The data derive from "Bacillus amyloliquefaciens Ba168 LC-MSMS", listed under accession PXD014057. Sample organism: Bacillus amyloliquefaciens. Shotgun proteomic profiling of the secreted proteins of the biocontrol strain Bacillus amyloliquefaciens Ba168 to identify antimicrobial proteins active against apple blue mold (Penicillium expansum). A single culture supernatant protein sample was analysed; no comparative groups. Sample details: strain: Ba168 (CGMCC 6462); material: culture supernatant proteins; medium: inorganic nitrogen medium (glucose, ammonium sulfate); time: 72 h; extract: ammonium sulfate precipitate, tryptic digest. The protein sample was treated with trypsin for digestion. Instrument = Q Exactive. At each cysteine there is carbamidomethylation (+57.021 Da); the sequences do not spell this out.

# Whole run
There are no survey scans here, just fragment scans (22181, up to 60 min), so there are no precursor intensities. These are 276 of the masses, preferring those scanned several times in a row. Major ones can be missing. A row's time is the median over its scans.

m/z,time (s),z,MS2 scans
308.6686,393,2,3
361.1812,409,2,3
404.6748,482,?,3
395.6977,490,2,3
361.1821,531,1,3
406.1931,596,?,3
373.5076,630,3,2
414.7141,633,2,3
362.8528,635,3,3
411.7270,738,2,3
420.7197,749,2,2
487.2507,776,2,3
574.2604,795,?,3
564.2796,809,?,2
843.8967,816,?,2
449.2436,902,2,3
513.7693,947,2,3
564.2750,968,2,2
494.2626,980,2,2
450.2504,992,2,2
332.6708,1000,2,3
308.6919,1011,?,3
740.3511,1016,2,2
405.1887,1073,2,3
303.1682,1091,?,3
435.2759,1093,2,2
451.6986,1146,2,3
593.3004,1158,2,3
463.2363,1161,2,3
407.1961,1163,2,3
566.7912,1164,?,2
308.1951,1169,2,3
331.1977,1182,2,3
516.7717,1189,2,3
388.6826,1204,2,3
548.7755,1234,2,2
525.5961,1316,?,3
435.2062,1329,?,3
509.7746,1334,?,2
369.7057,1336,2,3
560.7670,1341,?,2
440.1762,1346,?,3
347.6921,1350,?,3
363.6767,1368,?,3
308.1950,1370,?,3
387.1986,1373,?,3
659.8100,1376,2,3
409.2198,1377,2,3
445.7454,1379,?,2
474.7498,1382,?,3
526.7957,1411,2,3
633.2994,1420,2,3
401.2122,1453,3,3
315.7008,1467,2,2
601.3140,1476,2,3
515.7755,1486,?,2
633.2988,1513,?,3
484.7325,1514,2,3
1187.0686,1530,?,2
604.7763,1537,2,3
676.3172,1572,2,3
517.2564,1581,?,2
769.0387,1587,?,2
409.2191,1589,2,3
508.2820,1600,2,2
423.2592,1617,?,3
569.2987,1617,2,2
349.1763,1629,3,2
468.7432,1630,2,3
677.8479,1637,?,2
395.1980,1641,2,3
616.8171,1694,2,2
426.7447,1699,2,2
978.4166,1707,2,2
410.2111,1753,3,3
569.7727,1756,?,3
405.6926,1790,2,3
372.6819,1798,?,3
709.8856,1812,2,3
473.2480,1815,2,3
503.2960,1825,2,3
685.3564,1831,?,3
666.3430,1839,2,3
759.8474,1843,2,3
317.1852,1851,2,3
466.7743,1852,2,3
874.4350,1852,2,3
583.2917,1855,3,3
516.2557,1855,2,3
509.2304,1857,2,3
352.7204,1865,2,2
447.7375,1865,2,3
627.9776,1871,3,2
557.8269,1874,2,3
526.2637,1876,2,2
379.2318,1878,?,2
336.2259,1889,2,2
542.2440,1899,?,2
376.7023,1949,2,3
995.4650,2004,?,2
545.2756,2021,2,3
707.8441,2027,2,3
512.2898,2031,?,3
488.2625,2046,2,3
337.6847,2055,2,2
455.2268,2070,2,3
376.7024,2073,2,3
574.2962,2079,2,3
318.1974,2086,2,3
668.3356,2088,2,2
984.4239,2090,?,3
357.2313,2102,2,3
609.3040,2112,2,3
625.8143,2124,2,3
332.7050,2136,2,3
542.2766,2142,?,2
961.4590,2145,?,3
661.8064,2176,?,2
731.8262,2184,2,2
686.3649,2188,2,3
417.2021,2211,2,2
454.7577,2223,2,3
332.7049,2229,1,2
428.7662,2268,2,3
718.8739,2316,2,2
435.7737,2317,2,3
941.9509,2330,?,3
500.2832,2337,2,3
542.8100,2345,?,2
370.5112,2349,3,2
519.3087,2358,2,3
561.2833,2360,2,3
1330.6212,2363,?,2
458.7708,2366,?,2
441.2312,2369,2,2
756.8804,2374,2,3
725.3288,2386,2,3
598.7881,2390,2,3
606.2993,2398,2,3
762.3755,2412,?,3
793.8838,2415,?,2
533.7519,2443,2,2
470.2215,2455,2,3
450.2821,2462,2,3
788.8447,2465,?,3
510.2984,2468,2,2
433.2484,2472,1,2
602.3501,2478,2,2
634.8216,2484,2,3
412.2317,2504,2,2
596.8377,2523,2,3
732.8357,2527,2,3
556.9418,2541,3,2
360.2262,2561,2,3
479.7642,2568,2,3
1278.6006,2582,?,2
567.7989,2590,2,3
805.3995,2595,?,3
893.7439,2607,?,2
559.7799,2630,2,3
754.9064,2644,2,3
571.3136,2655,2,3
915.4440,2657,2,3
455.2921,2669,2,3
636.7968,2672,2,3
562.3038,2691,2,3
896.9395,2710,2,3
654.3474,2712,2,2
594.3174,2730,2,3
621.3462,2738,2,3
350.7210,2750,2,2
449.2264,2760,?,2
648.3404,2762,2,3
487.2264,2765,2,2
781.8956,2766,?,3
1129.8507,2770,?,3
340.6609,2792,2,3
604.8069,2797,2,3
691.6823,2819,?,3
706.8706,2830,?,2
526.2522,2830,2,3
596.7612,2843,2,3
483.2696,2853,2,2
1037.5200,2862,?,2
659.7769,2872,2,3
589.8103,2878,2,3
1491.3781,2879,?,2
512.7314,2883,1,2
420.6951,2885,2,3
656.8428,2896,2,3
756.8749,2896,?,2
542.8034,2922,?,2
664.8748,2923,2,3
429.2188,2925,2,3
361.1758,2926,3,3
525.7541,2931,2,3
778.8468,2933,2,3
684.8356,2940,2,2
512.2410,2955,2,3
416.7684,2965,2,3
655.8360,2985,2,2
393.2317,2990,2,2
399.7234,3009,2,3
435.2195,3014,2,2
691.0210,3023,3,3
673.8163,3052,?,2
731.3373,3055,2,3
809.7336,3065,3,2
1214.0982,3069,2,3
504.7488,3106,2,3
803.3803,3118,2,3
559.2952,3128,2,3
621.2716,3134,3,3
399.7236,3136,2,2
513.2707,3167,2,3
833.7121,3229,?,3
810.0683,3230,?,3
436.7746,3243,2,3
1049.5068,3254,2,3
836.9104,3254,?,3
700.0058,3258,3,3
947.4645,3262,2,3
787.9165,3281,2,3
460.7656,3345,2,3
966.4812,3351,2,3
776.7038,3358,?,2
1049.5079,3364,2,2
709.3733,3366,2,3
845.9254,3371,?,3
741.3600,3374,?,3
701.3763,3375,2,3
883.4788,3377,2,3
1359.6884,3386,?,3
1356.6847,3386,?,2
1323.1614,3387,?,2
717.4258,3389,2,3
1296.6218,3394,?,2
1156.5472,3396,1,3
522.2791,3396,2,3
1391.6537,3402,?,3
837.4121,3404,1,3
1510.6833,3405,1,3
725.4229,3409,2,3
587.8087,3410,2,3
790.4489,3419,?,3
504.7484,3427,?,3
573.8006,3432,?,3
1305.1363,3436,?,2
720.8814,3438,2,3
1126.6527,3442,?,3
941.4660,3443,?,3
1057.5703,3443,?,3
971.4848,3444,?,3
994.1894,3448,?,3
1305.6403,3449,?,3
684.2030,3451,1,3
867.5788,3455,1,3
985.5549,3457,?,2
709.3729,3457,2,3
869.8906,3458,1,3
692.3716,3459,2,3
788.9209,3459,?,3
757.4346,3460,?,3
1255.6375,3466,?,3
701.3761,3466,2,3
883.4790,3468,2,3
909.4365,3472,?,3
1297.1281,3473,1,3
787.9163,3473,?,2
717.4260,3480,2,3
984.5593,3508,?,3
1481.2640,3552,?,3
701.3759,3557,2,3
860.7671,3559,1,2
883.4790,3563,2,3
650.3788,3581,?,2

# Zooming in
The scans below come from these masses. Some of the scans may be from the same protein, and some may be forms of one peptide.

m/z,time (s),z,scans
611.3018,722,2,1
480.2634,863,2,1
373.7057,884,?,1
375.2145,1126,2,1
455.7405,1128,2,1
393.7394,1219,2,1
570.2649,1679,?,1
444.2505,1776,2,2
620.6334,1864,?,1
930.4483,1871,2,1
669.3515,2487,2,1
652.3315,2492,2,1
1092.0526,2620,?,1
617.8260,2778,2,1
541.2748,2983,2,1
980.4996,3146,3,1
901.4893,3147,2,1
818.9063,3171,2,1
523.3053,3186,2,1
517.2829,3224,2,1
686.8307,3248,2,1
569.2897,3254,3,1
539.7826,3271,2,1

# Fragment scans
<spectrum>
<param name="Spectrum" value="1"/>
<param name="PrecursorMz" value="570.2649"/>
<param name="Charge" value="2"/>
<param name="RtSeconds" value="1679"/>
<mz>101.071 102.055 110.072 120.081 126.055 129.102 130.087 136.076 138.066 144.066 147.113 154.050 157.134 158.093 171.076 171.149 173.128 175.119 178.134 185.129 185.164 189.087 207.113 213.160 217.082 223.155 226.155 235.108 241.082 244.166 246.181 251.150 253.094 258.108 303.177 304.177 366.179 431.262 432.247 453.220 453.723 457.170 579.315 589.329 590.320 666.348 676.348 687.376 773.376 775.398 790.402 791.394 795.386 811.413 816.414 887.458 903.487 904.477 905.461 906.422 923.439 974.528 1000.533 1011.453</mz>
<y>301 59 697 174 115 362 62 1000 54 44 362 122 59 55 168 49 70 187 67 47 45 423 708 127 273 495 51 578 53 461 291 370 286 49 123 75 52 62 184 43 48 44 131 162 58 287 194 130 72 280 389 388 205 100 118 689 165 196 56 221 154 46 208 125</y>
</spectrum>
Best match: SEQESFGEVK
Reliability: very high
Matched peaks:
101.071  imm(Q)
102.055  imm(E)
120.081  imm(F)
129.102  y1-H2O
130.087  y1-NH3
147.113  y1
189.087  a2
217.082  b2
246.181  y2
432.247  y4
453.220  y8-H2O++
453.723  y8-H2O++ isotope
579.315  y5
666.348  y6
795.386  y7
906.422  y8-NH3
923.439  y8

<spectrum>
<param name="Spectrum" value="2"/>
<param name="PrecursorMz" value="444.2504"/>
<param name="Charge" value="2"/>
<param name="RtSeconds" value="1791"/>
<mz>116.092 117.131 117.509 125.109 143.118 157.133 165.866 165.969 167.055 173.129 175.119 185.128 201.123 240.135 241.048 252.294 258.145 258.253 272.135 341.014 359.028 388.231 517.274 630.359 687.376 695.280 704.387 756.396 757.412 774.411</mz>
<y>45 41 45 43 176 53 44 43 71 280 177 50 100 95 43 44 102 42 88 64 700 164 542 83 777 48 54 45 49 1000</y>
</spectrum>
Best match: LSGIEVNR
Reliability: very high
Matched peaks:
173.129  a2
175.119  y1
201.123  b2
240.135  b3-H2O
258.145  b3
272.135  y2-NH3
388.231  y3
517.274  y4
630.359  y5
687.376  y6
756.396  y7-H2O
774.411  y7

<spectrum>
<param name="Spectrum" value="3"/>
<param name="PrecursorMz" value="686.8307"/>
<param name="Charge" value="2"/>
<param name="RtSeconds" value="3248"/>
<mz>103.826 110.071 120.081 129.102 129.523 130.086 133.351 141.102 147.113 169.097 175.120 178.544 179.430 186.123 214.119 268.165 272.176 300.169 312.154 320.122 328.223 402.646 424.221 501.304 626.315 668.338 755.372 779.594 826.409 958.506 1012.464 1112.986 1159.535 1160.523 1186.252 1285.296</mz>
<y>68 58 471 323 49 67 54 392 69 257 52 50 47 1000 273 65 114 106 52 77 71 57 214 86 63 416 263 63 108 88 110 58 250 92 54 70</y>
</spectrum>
Best match: not identified

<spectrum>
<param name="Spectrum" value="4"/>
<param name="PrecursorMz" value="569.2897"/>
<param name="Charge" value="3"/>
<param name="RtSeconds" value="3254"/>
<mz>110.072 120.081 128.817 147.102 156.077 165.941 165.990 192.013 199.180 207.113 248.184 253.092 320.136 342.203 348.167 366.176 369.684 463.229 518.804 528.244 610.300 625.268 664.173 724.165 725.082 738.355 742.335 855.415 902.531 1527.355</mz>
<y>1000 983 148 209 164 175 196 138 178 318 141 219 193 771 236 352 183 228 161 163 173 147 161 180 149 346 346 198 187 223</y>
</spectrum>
Best match: HDLPFQLLVDDEHK
Reliability: very high
Matched peaks:
110.072  imm(H)
120.081  imm(F)
207.113  y3++
253.092  b2
348.167  b3-H2O
366.176  b3
369.684  b6++
463.229  b4
528.244  y4
610.300  b5
738.355  b6
742.335  y6
855.415  y7

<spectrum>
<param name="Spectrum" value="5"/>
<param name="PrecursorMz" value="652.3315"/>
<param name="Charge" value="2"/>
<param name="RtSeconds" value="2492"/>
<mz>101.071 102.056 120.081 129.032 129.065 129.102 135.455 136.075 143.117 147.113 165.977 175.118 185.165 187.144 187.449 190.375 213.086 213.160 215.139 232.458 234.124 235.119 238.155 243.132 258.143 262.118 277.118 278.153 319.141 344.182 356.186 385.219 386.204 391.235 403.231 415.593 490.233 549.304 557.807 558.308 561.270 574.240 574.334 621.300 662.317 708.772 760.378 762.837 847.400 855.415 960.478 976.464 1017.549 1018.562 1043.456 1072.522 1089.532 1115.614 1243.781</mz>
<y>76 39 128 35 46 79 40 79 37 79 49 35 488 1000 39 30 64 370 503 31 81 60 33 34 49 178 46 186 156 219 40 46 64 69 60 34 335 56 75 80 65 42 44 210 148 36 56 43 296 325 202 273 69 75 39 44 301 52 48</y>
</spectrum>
Best match: TIEIGQTAPDMK
Reliability: very high
Matched peaks:
101.071  imm(Q)
102.056  imm(E)
129.102  y1-H2O
147.113  y1
187.144  a2
213.086  internal PD
215.139  b2
243.132  internal IE
278.153  y2
344.182  b3
490.233  y4
561.270  y5
662.317  y6
847.400  y8
960.478  y9
1089.532  y10

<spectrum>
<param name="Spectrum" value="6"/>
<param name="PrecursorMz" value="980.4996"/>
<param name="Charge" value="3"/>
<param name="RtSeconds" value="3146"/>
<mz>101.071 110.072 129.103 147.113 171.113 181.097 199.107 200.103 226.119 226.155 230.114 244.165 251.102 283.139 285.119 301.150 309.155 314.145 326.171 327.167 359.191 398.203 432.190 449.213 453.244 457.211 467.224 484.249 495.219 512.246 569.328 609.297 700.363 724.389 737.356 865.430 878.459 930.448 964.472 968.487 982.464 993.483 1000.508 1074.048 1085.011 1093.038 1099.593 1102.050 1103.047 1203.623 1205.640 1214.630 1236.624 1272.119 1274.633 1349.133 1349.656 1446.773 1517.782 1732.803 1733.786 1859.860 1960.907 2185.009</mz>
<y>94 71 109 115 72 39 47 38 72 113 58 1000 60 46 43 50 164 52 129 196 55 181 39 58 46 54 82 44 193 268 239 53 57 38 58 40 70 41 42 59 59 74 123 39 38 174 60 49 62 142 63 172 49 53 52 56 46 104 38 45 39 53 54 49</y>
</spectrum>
Best match: PTQANPQGGISNQEAPIHVSNVMPLDPK
Reliability: high
Matched peaks:
101.071  imm(Q)
110.072  imm(H)
129.103  y1-H2O
147.113  y1
171.113  a2
181.097  b2-H2O
199.107  b2
200.103  internal QA
226.119  internal PQ
226.155  y2-H2O
230.114  internal TQ
244.165  y2
283.139  internal ANP
301.150  internal TQA
309.155  b3-H2O
314.145  internal QAN
326.171  internal PLD
327.167  b3
359.191  y3
398.203  b4
432.190  internal SNVM
453.244  internal PQGGI
457.211  internal MPLD
484.249  a5
495.219  b5-NH3
512.246  b5
569.328  y5
609.297  b6
700.363  y6
737.356  b7
964.472  b10
1000.508  y9
1099.593  y10
1102.050  y21++
1214.630  y23++
1236.624  y11
1446.773  y13

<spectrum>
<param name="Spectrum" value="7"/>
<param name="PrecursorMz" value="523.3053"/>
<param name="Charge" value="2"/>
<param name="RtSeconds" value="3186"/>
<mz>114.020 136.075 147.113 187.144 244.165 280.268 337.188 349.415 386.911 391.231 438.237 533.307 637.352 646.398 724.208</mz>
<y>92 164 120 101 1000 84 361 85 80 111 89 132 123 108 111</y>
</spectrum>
Best match: QGTILAAFPK
Reliability: very high
Matched peaks:
147.113  y1
244.165  y2
391.231  y3
533.307  y5
646.398  y6

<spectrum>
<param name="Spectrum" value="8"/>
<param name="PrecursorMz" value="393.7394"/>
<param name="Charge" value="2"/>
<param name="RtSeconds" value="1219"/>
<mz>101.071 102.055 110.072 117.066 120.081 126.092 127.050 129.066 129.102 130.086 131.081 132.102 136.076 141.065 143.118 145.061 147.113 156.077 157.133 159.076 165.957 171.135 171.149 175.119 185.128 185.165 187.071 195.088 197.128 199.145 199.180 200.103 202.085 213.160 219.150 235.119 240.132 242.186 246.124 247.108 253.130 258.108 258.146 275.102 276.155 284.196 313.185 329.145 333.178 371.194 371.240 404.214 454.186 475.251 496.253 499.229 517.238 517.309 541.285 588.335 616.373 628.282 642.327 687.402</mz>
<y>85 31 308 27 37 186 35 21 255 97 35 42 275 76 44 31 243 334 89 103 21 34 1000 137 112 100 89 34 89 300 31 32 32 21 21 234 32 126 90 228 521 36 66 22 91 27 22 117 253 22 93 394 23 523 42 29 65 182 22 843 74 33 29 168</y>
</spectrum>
Best match: VVIAAGEK
Reliability: very high
Matched peaks:
101.071  internal AG-CO
102.055  imm(E)
129.066  internal AG
129.102  y1-H2O
130.086  y1-NH3
147.113  y1
157.133  internal IA-CO
159.076  internal GE-CO
171.149  a2
185.128  internal IA
185.165  internal VI-CO
187.071  internal GE
199.145  b2
200.103  internal AAG
213.160  internal VI
258.108  internal AGE
258.146  y2-H2O
276.155  y2
284.196  internal VIA
313.185  internal IAAG
329.145  internal AAGE
333.178  y3
404.214  y4
475.251  y5
588.335  y6
687.402  y7

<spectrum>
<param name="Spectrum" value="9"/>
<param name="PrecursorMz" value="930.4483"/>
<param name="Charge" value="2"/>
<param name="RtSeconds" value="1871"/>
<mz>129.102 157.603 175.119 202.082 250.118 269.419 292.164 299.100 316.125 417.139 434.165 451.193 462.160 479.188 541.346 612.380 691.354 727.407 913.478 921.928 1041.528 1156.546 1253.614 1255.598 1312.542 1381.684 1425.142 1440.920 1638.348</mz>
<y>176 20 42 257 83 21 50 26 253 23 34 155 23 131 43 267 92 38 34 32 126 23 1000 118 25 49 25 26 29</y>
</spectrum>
Best match: SNNYKPDQADDAPAVVR
Reliability: very high
Matched peaks:
175.119  y1
202.082  b2
292.164  internal YK
299.100  b3-NH3
316.125  b3
451.193  a4
462.160  b4-NH3
479.188  b4
541.346  y5
612.380  y6
691.354  y13++
727.407  y7
913.478  y9
921.928  parent-NH3++
1041.528  y10
1156.546  y11
1253.614  y12
1381.684  y13

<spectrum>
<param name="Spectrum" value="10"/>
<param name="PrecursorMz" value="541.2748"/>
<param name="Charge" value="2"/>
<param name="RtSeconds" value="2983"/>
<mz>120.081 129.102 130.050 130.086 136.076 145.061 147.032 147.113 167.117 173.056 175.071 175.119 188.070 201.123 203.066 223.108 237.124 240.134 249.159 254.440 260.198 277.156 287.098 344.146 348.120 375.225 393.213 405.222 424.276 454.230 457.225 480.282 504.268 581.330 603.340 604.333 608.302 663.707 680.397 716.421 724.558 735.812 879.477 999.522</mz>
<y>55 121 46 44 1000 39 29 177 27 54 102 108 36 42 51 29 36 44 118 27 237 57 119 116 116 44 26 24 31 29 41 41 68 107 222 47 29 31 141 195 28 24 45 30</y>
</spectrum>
Best match: DSYLVEDIK
Reliability: very high
Matched peaks:
129.102  y1-H2O
130.086  y1-NH3
136.076  imm(Y)
147.113  y1
175.071  a2
203.066  b2
249.159  internal YL-CO
260.198  y2
277.156  internal YL
344.146  internal VED
348.120  b3-H2O
375.225  y3
504.268  y4
603.340  y5
716.421  y6
879.477  y7

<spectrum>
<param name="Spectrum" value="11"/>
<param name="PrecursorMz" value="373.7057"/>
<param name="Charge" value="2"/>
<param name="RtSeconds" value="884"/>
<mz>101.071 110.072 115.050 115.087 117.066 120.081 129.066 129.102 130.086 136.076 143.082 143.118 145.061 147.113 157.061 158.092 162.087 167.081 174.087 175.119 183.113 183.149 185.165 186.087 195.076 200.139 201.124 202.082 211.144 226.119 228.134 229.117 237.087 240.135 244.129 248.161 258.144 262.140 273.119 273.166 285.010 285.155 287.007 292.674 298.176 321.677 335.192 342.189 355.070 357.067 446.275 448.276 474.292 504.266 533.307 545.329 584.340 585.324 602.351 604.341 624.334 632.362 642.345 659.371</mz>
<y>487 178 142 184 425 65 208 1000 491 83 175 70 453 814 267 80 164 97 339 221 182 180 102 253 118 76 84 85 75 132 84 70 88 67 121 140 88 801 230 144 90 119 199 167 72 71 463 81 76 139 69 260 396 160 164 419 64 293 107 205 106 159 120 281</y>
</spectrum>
Best match: SGQVLDK
Reliability: high
Matched peaks:
101.071  imm(Q)
117.066  a2
129.102  y1-H2O
130.086  y1-NH3
145.061  b2
147.113  y1
244.129  y2-H2O
262.140  y2
273.119  b3
285.155  internal GQV
292.674  y5-H2O++
321.677  y6-NH3++
474.292  y4
584.340  y5-H2O
585.324  y5-NH3
602.351  y5
642.345  y6-NH3
659.371  y6

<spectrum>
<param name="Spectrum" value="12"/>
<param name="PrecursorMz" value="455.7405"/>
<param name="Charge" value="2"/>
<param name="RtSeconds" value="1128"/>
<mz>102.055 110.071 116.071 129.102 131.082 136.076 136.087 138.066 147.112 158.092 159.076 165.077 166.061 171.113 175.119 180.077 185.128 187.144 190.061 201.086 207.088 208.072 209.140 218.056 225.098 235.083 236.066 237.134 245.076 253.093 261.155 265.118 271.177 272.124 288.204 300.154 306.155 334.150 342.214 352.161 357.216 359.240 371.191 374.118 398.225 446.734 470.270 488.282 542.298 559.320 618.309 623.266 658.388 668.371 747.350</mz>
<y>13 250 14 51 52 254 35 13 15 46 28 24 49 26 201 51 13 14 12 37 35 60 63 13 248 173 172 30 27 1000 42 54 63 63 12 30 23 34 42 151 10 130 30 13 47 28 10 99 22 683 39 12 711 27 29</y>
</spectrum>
Best match: DHVAEALR
Reliability: very high
Matched peaks:
102.055  imm(E)
110.071  imm(H)
158.092  y1-NH3
171.113  internal VA
175.119  y1
185.128  internal AL
201.086  internal AE
209.140  internal HV-CO
225.098  a2
235.083  b2-H2O
237.134  internal HV
253.093  b2
271.177  y2-NH3
272.124  internal AEA
288.204  y2
300.154  internal VAE
334.150  b3-H2O
342.214  y3-NH3
352.161  b3
359.240  y3
371.191  internal VAEA
398.225  y7++
446.734  parent-H2O++
470.270  y4-H2O
488.282  y4
542.298  y5-NH3
559.320  y5
658.388  y6

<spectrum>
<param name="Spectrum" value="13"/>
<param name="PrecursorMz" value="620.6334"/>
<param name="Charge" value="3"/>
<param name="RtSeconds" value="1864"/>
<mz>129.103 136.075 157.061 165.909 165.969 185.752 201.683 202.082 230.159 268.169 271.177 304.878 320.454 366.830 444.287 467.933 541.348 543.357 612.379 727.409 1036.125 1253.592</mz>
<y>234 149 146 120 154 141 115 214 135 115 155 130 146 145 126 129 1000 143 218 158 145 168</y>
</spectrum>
The same neutral mass as scan 9, in a different charge state and at about the same time. Recurring here: scan 9's b2, y5, y6, y7 and y12.
Best match: SNNYKPDQADDAPAVVR
Reliability: high
Matched peaks:
136.075  imm(Y)
202.082  b2
271.177  y5++
444.287  y4
541.348  y5
612.379  y6
727.409  y7
1253.592  y12

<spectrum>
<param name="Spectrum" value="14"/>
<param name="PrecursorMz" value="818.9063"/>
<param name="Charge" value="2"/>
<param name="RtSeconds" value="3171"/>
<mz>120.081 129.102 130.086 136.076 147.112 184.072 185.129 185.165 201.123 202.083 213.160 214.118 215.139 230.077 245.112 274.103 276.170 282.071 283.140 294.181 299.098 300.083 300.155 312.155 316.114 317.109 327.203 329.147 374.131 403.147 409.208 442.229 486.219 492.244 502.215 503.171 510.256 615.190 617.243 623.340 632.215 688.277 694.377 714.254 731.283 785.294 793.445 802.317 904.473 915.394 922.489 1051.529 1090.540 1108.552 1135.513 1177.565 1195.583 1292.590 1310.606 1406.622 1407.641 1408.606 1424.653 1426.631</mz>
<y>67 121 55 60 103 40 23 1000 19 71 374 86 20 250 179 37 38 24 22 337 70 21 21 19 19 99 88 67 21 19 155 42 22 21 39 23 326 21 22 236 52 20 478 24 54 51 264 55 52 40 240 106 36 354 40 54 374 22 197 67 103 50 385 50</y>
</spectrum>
Best match: LVNDSGEEVALTDFK
Reliability: very high
Matched peaks:
120.081  imm(F)
129.102  y1-H2O
130.086  y1-NH3
147.112  y1
185.129  internal AL
185.165  a2
202.083  internal ND-CO
213.160  b2
214.118  internal VN
215.139  internal LT
230.077  internal ND
274.103  internal SGE
276.170  y2-H2O
294.181  y2
299.098  internal NDS-H2O
300.155  internal EVA
316.114  internal GEE
317.109  internal NDS
327.203  b3
329.147  internal VND
374.131  internal NDSG
403.147  internal SGEE
409.208  y3
442.229  b4
492.244  y4-H2O
510.256  y4
623.340  y5
694.377  y6
793.445  y7
904.473  y8-H2O
922.489  y8
1051.529  y9
1090.540  y10-H2O
1108.552  y10
1177.565  y11-H2O
1195.583  y11
1292.590  y12-H2O
1310.606  y12
1424.653  y13

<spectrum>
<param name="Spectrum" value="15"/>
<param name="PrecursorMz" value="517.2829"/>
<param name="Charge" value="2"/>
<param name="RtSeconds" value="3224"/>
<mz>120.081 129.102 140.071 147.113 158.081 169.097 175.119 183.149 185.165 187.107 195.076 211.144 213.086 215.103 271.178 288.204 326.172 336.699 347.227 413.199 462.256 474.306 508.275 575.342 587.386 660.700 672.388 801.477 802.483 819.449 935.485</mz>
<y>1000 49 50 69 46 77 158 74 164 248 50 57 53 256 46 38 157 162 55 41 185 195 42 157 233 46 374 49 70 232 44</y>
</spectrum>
Best match: VDFPIDSLK
Reliability: very high
Matched peaks:
120.081  imm(F)
129.102  y1-H2O
147.113  y1
183.149  internal PI-CO
187.107  a2
211.144  internal PI
215.103  b2
326.172  internal PID
336.699  y6++
347.227  y3
413.199  internal PIDS
462.256  y4
508.275  parent-H2O++
575.342  y5
672.388  y6
819.449  y7

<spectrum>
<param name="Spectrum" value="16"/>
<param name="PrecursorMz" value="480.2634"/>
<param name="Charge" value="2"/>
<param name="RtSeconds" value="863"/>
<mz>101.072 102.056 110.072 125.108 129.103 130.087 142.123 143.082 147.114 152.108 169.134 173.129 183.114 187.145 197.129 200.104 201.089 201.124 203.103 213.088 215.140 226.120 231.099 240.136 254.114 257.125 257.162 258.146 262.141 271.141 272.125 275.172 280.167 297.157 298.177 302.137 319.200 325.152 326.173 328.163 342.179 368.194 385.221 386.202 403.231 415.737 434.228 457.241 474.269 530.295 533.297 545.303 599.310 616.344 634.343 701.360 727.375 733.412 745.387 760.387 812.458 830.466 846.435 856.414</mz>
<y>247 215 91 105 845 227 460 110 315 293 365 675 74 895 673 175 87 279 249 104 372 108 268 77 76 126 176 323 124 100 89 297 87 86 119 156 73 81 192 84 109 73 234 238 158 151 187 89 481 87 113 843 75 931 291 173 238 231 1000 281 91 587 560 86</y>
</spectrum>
Best match: LTEAAAQQK
Reliability: very high
Matched peaks:
101.072  imm(Q)
102.056  imm(E)
129.103  y1-H2O
130.087  y1-NH3
143.082  internal AA
147.114  y1
187.145  a2
197.129  b2-H2O
200.104  internal AQ
201.089  internal EA
203.103  internal TE-CO
213.088  internal TE-H2O
215.140  b2
231.099  internal TE
254.114  internal EAA-H2O
257.125  internal QQ
257.162  y2-H2O
258.146  y2-NH3
271.141  internal AAQ
272.125  internal EAA
275.172  y2
302.137  internal TEA
326.173  b3-H2O
328.163  internal AQQ
342.179  internal AAAQ
385.221  y3-H2O
386.202  y3-NH3
403.231  y3
457.241  y4-NH3
474.269  y4
545.303  y5
616.344  y6
727.375  y7-H2O
745.387  y7
846.435  y8
Further peaks fit a co-eluting peptide: KPVTVTADK, charge 2, m/z 479.78; its peaks: y2 262.141, y4 434.228, y5 533.297, y6 634.343, y7 733.412, b8 812.458, y8 830.466

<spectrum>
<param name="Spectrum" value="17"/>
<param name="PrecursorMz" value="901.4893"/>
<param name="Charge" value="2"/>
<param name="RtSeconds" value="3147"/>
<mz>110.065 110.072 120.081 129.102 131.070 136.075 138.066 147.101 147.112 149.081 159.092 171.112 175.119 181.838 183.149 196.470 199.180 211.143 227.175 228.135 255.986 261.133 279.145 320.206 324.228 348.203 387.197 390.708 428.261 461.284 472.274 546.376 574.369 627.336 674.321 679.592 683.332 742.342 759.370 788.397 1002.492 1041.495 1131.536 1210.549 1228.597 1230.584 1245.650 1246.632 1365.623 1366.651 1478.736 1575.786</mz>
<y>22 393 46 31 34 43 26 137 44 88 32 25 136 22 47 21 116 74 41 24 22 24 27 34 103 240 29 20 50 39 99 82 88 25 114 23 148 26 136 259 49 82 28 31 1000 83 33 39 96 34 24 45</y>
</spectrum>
Best match: ILPLHPESGVPFQPDR
Reliability: high
Matched peaks:
110.072  imm(H)
120.081  imm(F)
175.119  y1
183.149  internal LP-CO
199.180  a2
211.143  internal LP
227.175  b2
324.228  b3
348.203  internal PLH
387.197  y3
461.284  internal LPLH
546.376  a5
574.369  b5
674.321  y12-H2O++
683.332  y12++
742.342  y6-NH3
759.370  y6
788.397  y14++
1002.492  y9
1131.536  y10
1228.597  y11
1478.736  y13
1575.786  y14

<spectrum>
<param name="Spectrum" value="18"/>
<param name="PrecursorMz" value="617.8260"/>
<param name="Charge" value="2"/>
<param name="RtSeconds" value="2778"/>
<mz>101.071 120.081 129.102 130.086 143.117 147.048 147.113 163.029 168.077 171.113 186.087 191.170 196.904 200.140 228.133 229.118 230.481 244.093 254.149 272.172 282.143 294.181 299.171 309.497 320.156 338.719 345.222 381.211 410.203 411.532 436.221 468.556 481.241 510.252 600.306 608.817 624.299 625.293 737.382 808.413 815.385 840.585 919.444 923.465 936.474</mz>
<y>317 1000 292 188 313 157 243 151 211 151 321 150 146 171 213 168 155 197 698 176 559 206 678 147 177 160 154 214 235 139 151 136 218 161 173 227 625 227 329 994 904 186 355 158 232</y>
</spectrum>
Best match: QGIQAINESFK
Reliability: very high
Matched peaks:
101.071  a1
120.081  imm(F)
129.102  y1-H2O
130.086  y1-NH3
143.117  internal GI-CO
147.113  y1
168.077  b2-H2O
171.113  internal GI
186.087  b2
200.140  internal IN-CO
228.133  internal IN
244.093  internal NE
282.143  b3-NH3
294.181  y2
299.171  b3
381.211  y3
410.203  b4-NH3
481.241  b5-NH3
510.252  y4
608.817  parent-H2O++
624.299  y5
737.382  y6
808.413  y7
919.444  y8-NH3
923.465  b9-H2O
936.474  y8

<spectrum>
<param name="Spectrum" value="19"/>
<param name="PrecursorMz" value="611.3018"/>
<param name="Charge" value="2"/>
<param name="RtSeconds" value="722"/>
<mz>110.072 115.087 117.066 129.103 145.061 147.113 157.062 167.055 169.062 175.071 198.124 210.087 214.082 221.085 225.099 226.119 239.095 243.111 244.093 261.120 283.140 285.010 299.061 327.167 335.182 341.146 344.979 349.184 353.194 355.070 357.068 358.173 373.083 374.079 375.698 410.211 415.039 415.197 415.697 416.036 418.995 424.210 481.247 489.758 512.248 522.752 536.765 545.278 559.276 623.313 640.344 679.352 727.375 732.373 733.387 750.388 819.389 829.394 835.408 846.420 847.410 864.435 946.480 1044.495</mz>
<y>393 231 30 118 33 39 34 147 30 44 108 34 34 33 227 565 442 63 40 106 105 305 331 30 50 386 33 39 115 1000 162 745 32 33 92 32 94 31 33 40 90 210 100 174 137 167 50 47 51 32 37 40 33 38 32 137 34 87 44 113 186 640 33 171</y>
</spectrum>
Best match: HSKPTQANPQGG
Reliability: very high
Matched peaks:
110.072  imm(H)
198.124  internal PQ-CO
225.099  b2
226.119  internal PQ
243.111  y3-H2O
244.093  y3-NH3
261.120  y3
283.140  internal ANP
327.167  internal PTQ
335.182  b3-H2O
341.146  y4-NH3
353.194  b3
358.173  y4
375.698  b7++
415.197  internal TQAN
424.210  b8-NH3++
481.247  b9++
512.248  internal PTQAN
536.765  b10-NH3++
545.278  b10++
679.352  b6
732.373  b7-H2O
750.388  b7
846.420  b8-H2O
847.410  b8-NH3
864.435  b8

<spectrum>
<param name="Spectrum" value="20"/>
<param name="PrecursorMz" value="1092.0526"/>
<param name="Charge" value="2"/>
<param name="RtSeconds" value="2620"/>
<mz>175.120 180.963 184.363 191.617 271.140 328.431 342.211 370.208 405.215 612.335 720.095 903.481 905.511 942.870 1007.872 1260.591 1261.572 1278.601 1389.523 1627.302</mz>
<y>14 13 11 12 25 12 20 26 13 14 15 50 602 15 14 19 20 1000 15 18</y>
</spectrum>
Best match: none found

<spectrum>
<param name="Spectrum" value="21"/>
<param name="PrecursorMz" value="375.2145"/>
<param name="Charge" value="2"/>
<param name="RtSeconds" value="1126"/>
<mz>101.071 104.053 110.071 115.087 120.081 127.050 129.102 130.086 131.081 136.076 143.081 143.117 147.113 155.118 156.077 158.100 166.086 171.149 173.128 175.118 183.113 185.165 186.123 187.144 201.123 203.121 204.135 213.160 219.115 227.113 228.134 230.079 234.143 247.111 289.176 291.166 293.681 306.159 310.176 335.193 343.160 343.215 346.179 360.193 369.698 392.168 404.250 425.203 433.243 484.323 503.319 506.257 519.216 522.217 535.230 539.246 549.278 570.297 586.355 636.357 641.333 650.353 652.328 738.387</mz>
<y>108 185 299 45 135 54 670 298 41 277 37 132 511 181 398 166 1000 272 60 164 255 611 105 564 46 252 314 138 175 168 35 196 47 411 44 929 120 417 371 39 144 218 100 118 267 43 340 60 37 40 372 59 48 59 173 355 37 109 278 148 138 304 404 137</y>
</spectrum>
Best match: VM[Oxidation]VISGK
Reliability: very high
Matched peaks:
104.053  imm(M)
129.102  y1-H2O
130.086  y1-NH3
147.113  y1
183.113  b2-CH4SO
186.123  y2-H2O
204.135  y2
219.115  a2
247.111  b2
291.166  y3
343.215  parent-CH4SO++
346.179  b3
360.193  internal M[Oxidation]VI
404.250  y4
503.319  y5
586.355  y6-CH4SO
650.353  y6

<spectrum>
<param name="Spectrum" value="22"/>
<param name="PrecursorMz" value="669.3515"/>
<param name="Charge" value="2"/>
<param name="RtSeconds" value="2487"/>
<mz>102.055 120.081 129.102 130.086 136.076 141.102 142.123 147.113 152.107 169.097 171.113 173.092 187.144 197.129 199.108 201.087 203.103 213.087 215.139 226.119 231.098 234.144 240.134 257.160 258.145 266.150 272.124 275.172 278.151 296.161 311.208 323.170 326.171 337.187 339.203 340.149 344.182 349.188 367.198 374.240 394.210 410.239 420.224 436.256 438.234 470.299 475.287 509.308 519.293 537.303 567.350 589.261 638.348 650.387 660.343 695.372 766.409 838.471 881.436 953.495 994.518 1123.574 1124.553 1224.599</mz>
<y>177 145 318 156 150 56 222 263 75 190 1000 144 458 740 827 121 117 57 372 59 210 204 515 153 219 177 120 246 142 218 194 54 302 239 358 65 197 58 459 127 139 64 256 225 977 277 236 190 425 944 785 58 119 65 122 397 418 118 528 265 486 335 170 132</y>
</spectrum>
Best match: LTELDAGYTVQK
Reliability: very high
Matched peaks:
102.055  imm(E)
129.102  y1-H2O
130.086  y1-NH3
136.076  imm(Y)
147.113  y1
187.144  a2
197.129  b2-H2O
215.139  b2
257.160  y2-H2O
258.145  y2-NH3
275.172  y2
326.171  b3-H2O
344.182  b3
374.240  y3
475.287  y4
638.348  y5
660.343  parent-H2O++
695.372  y6
766.409  y7
881.436  y8
994.518  y9
1123.574  y10
1224.599  y11

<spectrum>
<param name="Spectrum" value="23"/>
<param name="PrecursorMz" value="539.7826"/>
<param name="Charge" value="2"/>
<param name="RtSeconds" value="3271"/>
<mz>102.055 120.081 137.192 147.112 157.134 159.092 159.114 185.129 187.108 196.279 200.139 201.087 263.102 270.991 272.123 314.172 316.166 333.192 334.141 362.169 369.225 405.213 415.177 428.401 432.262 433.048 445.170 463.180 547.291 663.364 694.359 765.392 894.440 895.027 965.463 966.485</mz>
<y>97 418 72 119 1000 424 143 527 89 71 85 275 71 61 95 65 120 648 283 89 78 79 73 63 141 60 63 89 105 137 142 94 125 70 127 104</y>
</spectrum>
Best match: LAEAFDVWK
Reliability: very high
Matched peaks:
102.055  imm(E)
120.081  imm(F)
147.112  y1
157.134  a2
159.092  imm(W)
185.129  b2
201.087  internal AE
263.102  internal FD
272.123  internal AEA
314.172  b3
316.166  y2-NH3
333.192  y2
334.141  internal AFD
362.169  internal FDV
432.262  y3
463.180  internal EAFD
547.291  y4
694.359  y5
765.392  y6
894.440  y7
965.463  y8

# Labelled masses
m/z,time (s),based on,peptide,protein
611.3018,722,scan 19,HSKPTQANPQGG,rplX
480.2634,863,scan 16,LTEAAAQQK,Conserved virulence factor C family protein (A0AAP3YBX8)
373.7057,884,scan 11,SGQVLDK,rplX
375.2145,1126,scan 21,VM[Oxidation]VISGK,rplX
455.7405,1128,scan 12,DHVAEALR,bcp
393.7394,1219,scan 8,VVIAAGEK,Glycosyltransferase (A0AAP3YH98)
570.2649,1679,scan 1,SEQESFGEVK,Conserved virulence factor C family protein (A0AAP3YBX8)
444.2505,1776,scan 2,LSGIEVNR,rplT
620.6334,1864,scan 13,SNNYKPDQADDAPAVVR,Conserved virulence factor C family protein (A0AAP3YBX8)
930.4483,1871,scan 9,SNNYKPDQADDAPAVVR,Conserved virulence factor C family protein (A0AAP3YBX8)
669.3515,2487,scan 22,LTELDAGYTVQK,Glycosyltransferase (A0AAP3YH98)
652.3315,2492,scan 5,TIEIGQTAPDMK,bcp
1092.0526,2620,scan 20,unlabelled,-
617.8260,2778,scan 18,QGIQAINESFK,Glycosyltransferase (A0AAP3YH98)
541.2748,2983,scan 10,DSYLVEDIK,SPFH domain-containing protein (A0AAP3YHC3)
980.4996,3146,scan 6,PTQANPQGGISNQEAPIHVSNVMPLDPK,rplX
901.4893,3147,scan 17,ILPLHPESGVPFQPDR,Glycosyltransferase (A0AAP3YH98)
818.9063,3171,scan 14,LVNDSGEEVALTDFK,bcp
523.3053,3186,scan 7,QGTILAAFPK,rplX
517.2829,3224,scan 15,VDFPIDSLK,Glycosyltransferase (A0AAP3YH98)
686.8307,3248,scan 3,unlabelled,-
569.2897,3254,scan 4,HDLPFQLLVDDEHK,bcp
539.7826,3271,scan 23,LAEAFDVWK,bcp

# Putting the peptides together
- Scans 1, 9, 13 and 16: 3 peptides of Conserved virulence factor C family protein (PV946_00875, A0AAP3YBX8). These scans cover residues 28-44, 95-104 and 187-195 of its 377 residues.
- Scans 4, 5, 12, 14 and 23: 5 peptides of thioredoxin-dependent peroxiredoxin (bcp, A0A9Q3LK69). These scans cover residues 2-28, 84-106 and 142-149 of its 157 residues.
- Scans 6, 7, 11, 19 and 21: 5 peptides of Large ribosomal subunit protein uL24 (rplX, V5ISF8). These scans cover residues 9-15, 20-29, 44-74 and 97-103 of its 103 residues.
- Scans 8, 15, 17, 18 and 22: 5 peptides of Glycosyltransferase (PV946_15035, A0AAP3YH98). These scans cover residues 137-152, 216-224, 258-265, 331-342 and 365-375 of its 397 residues.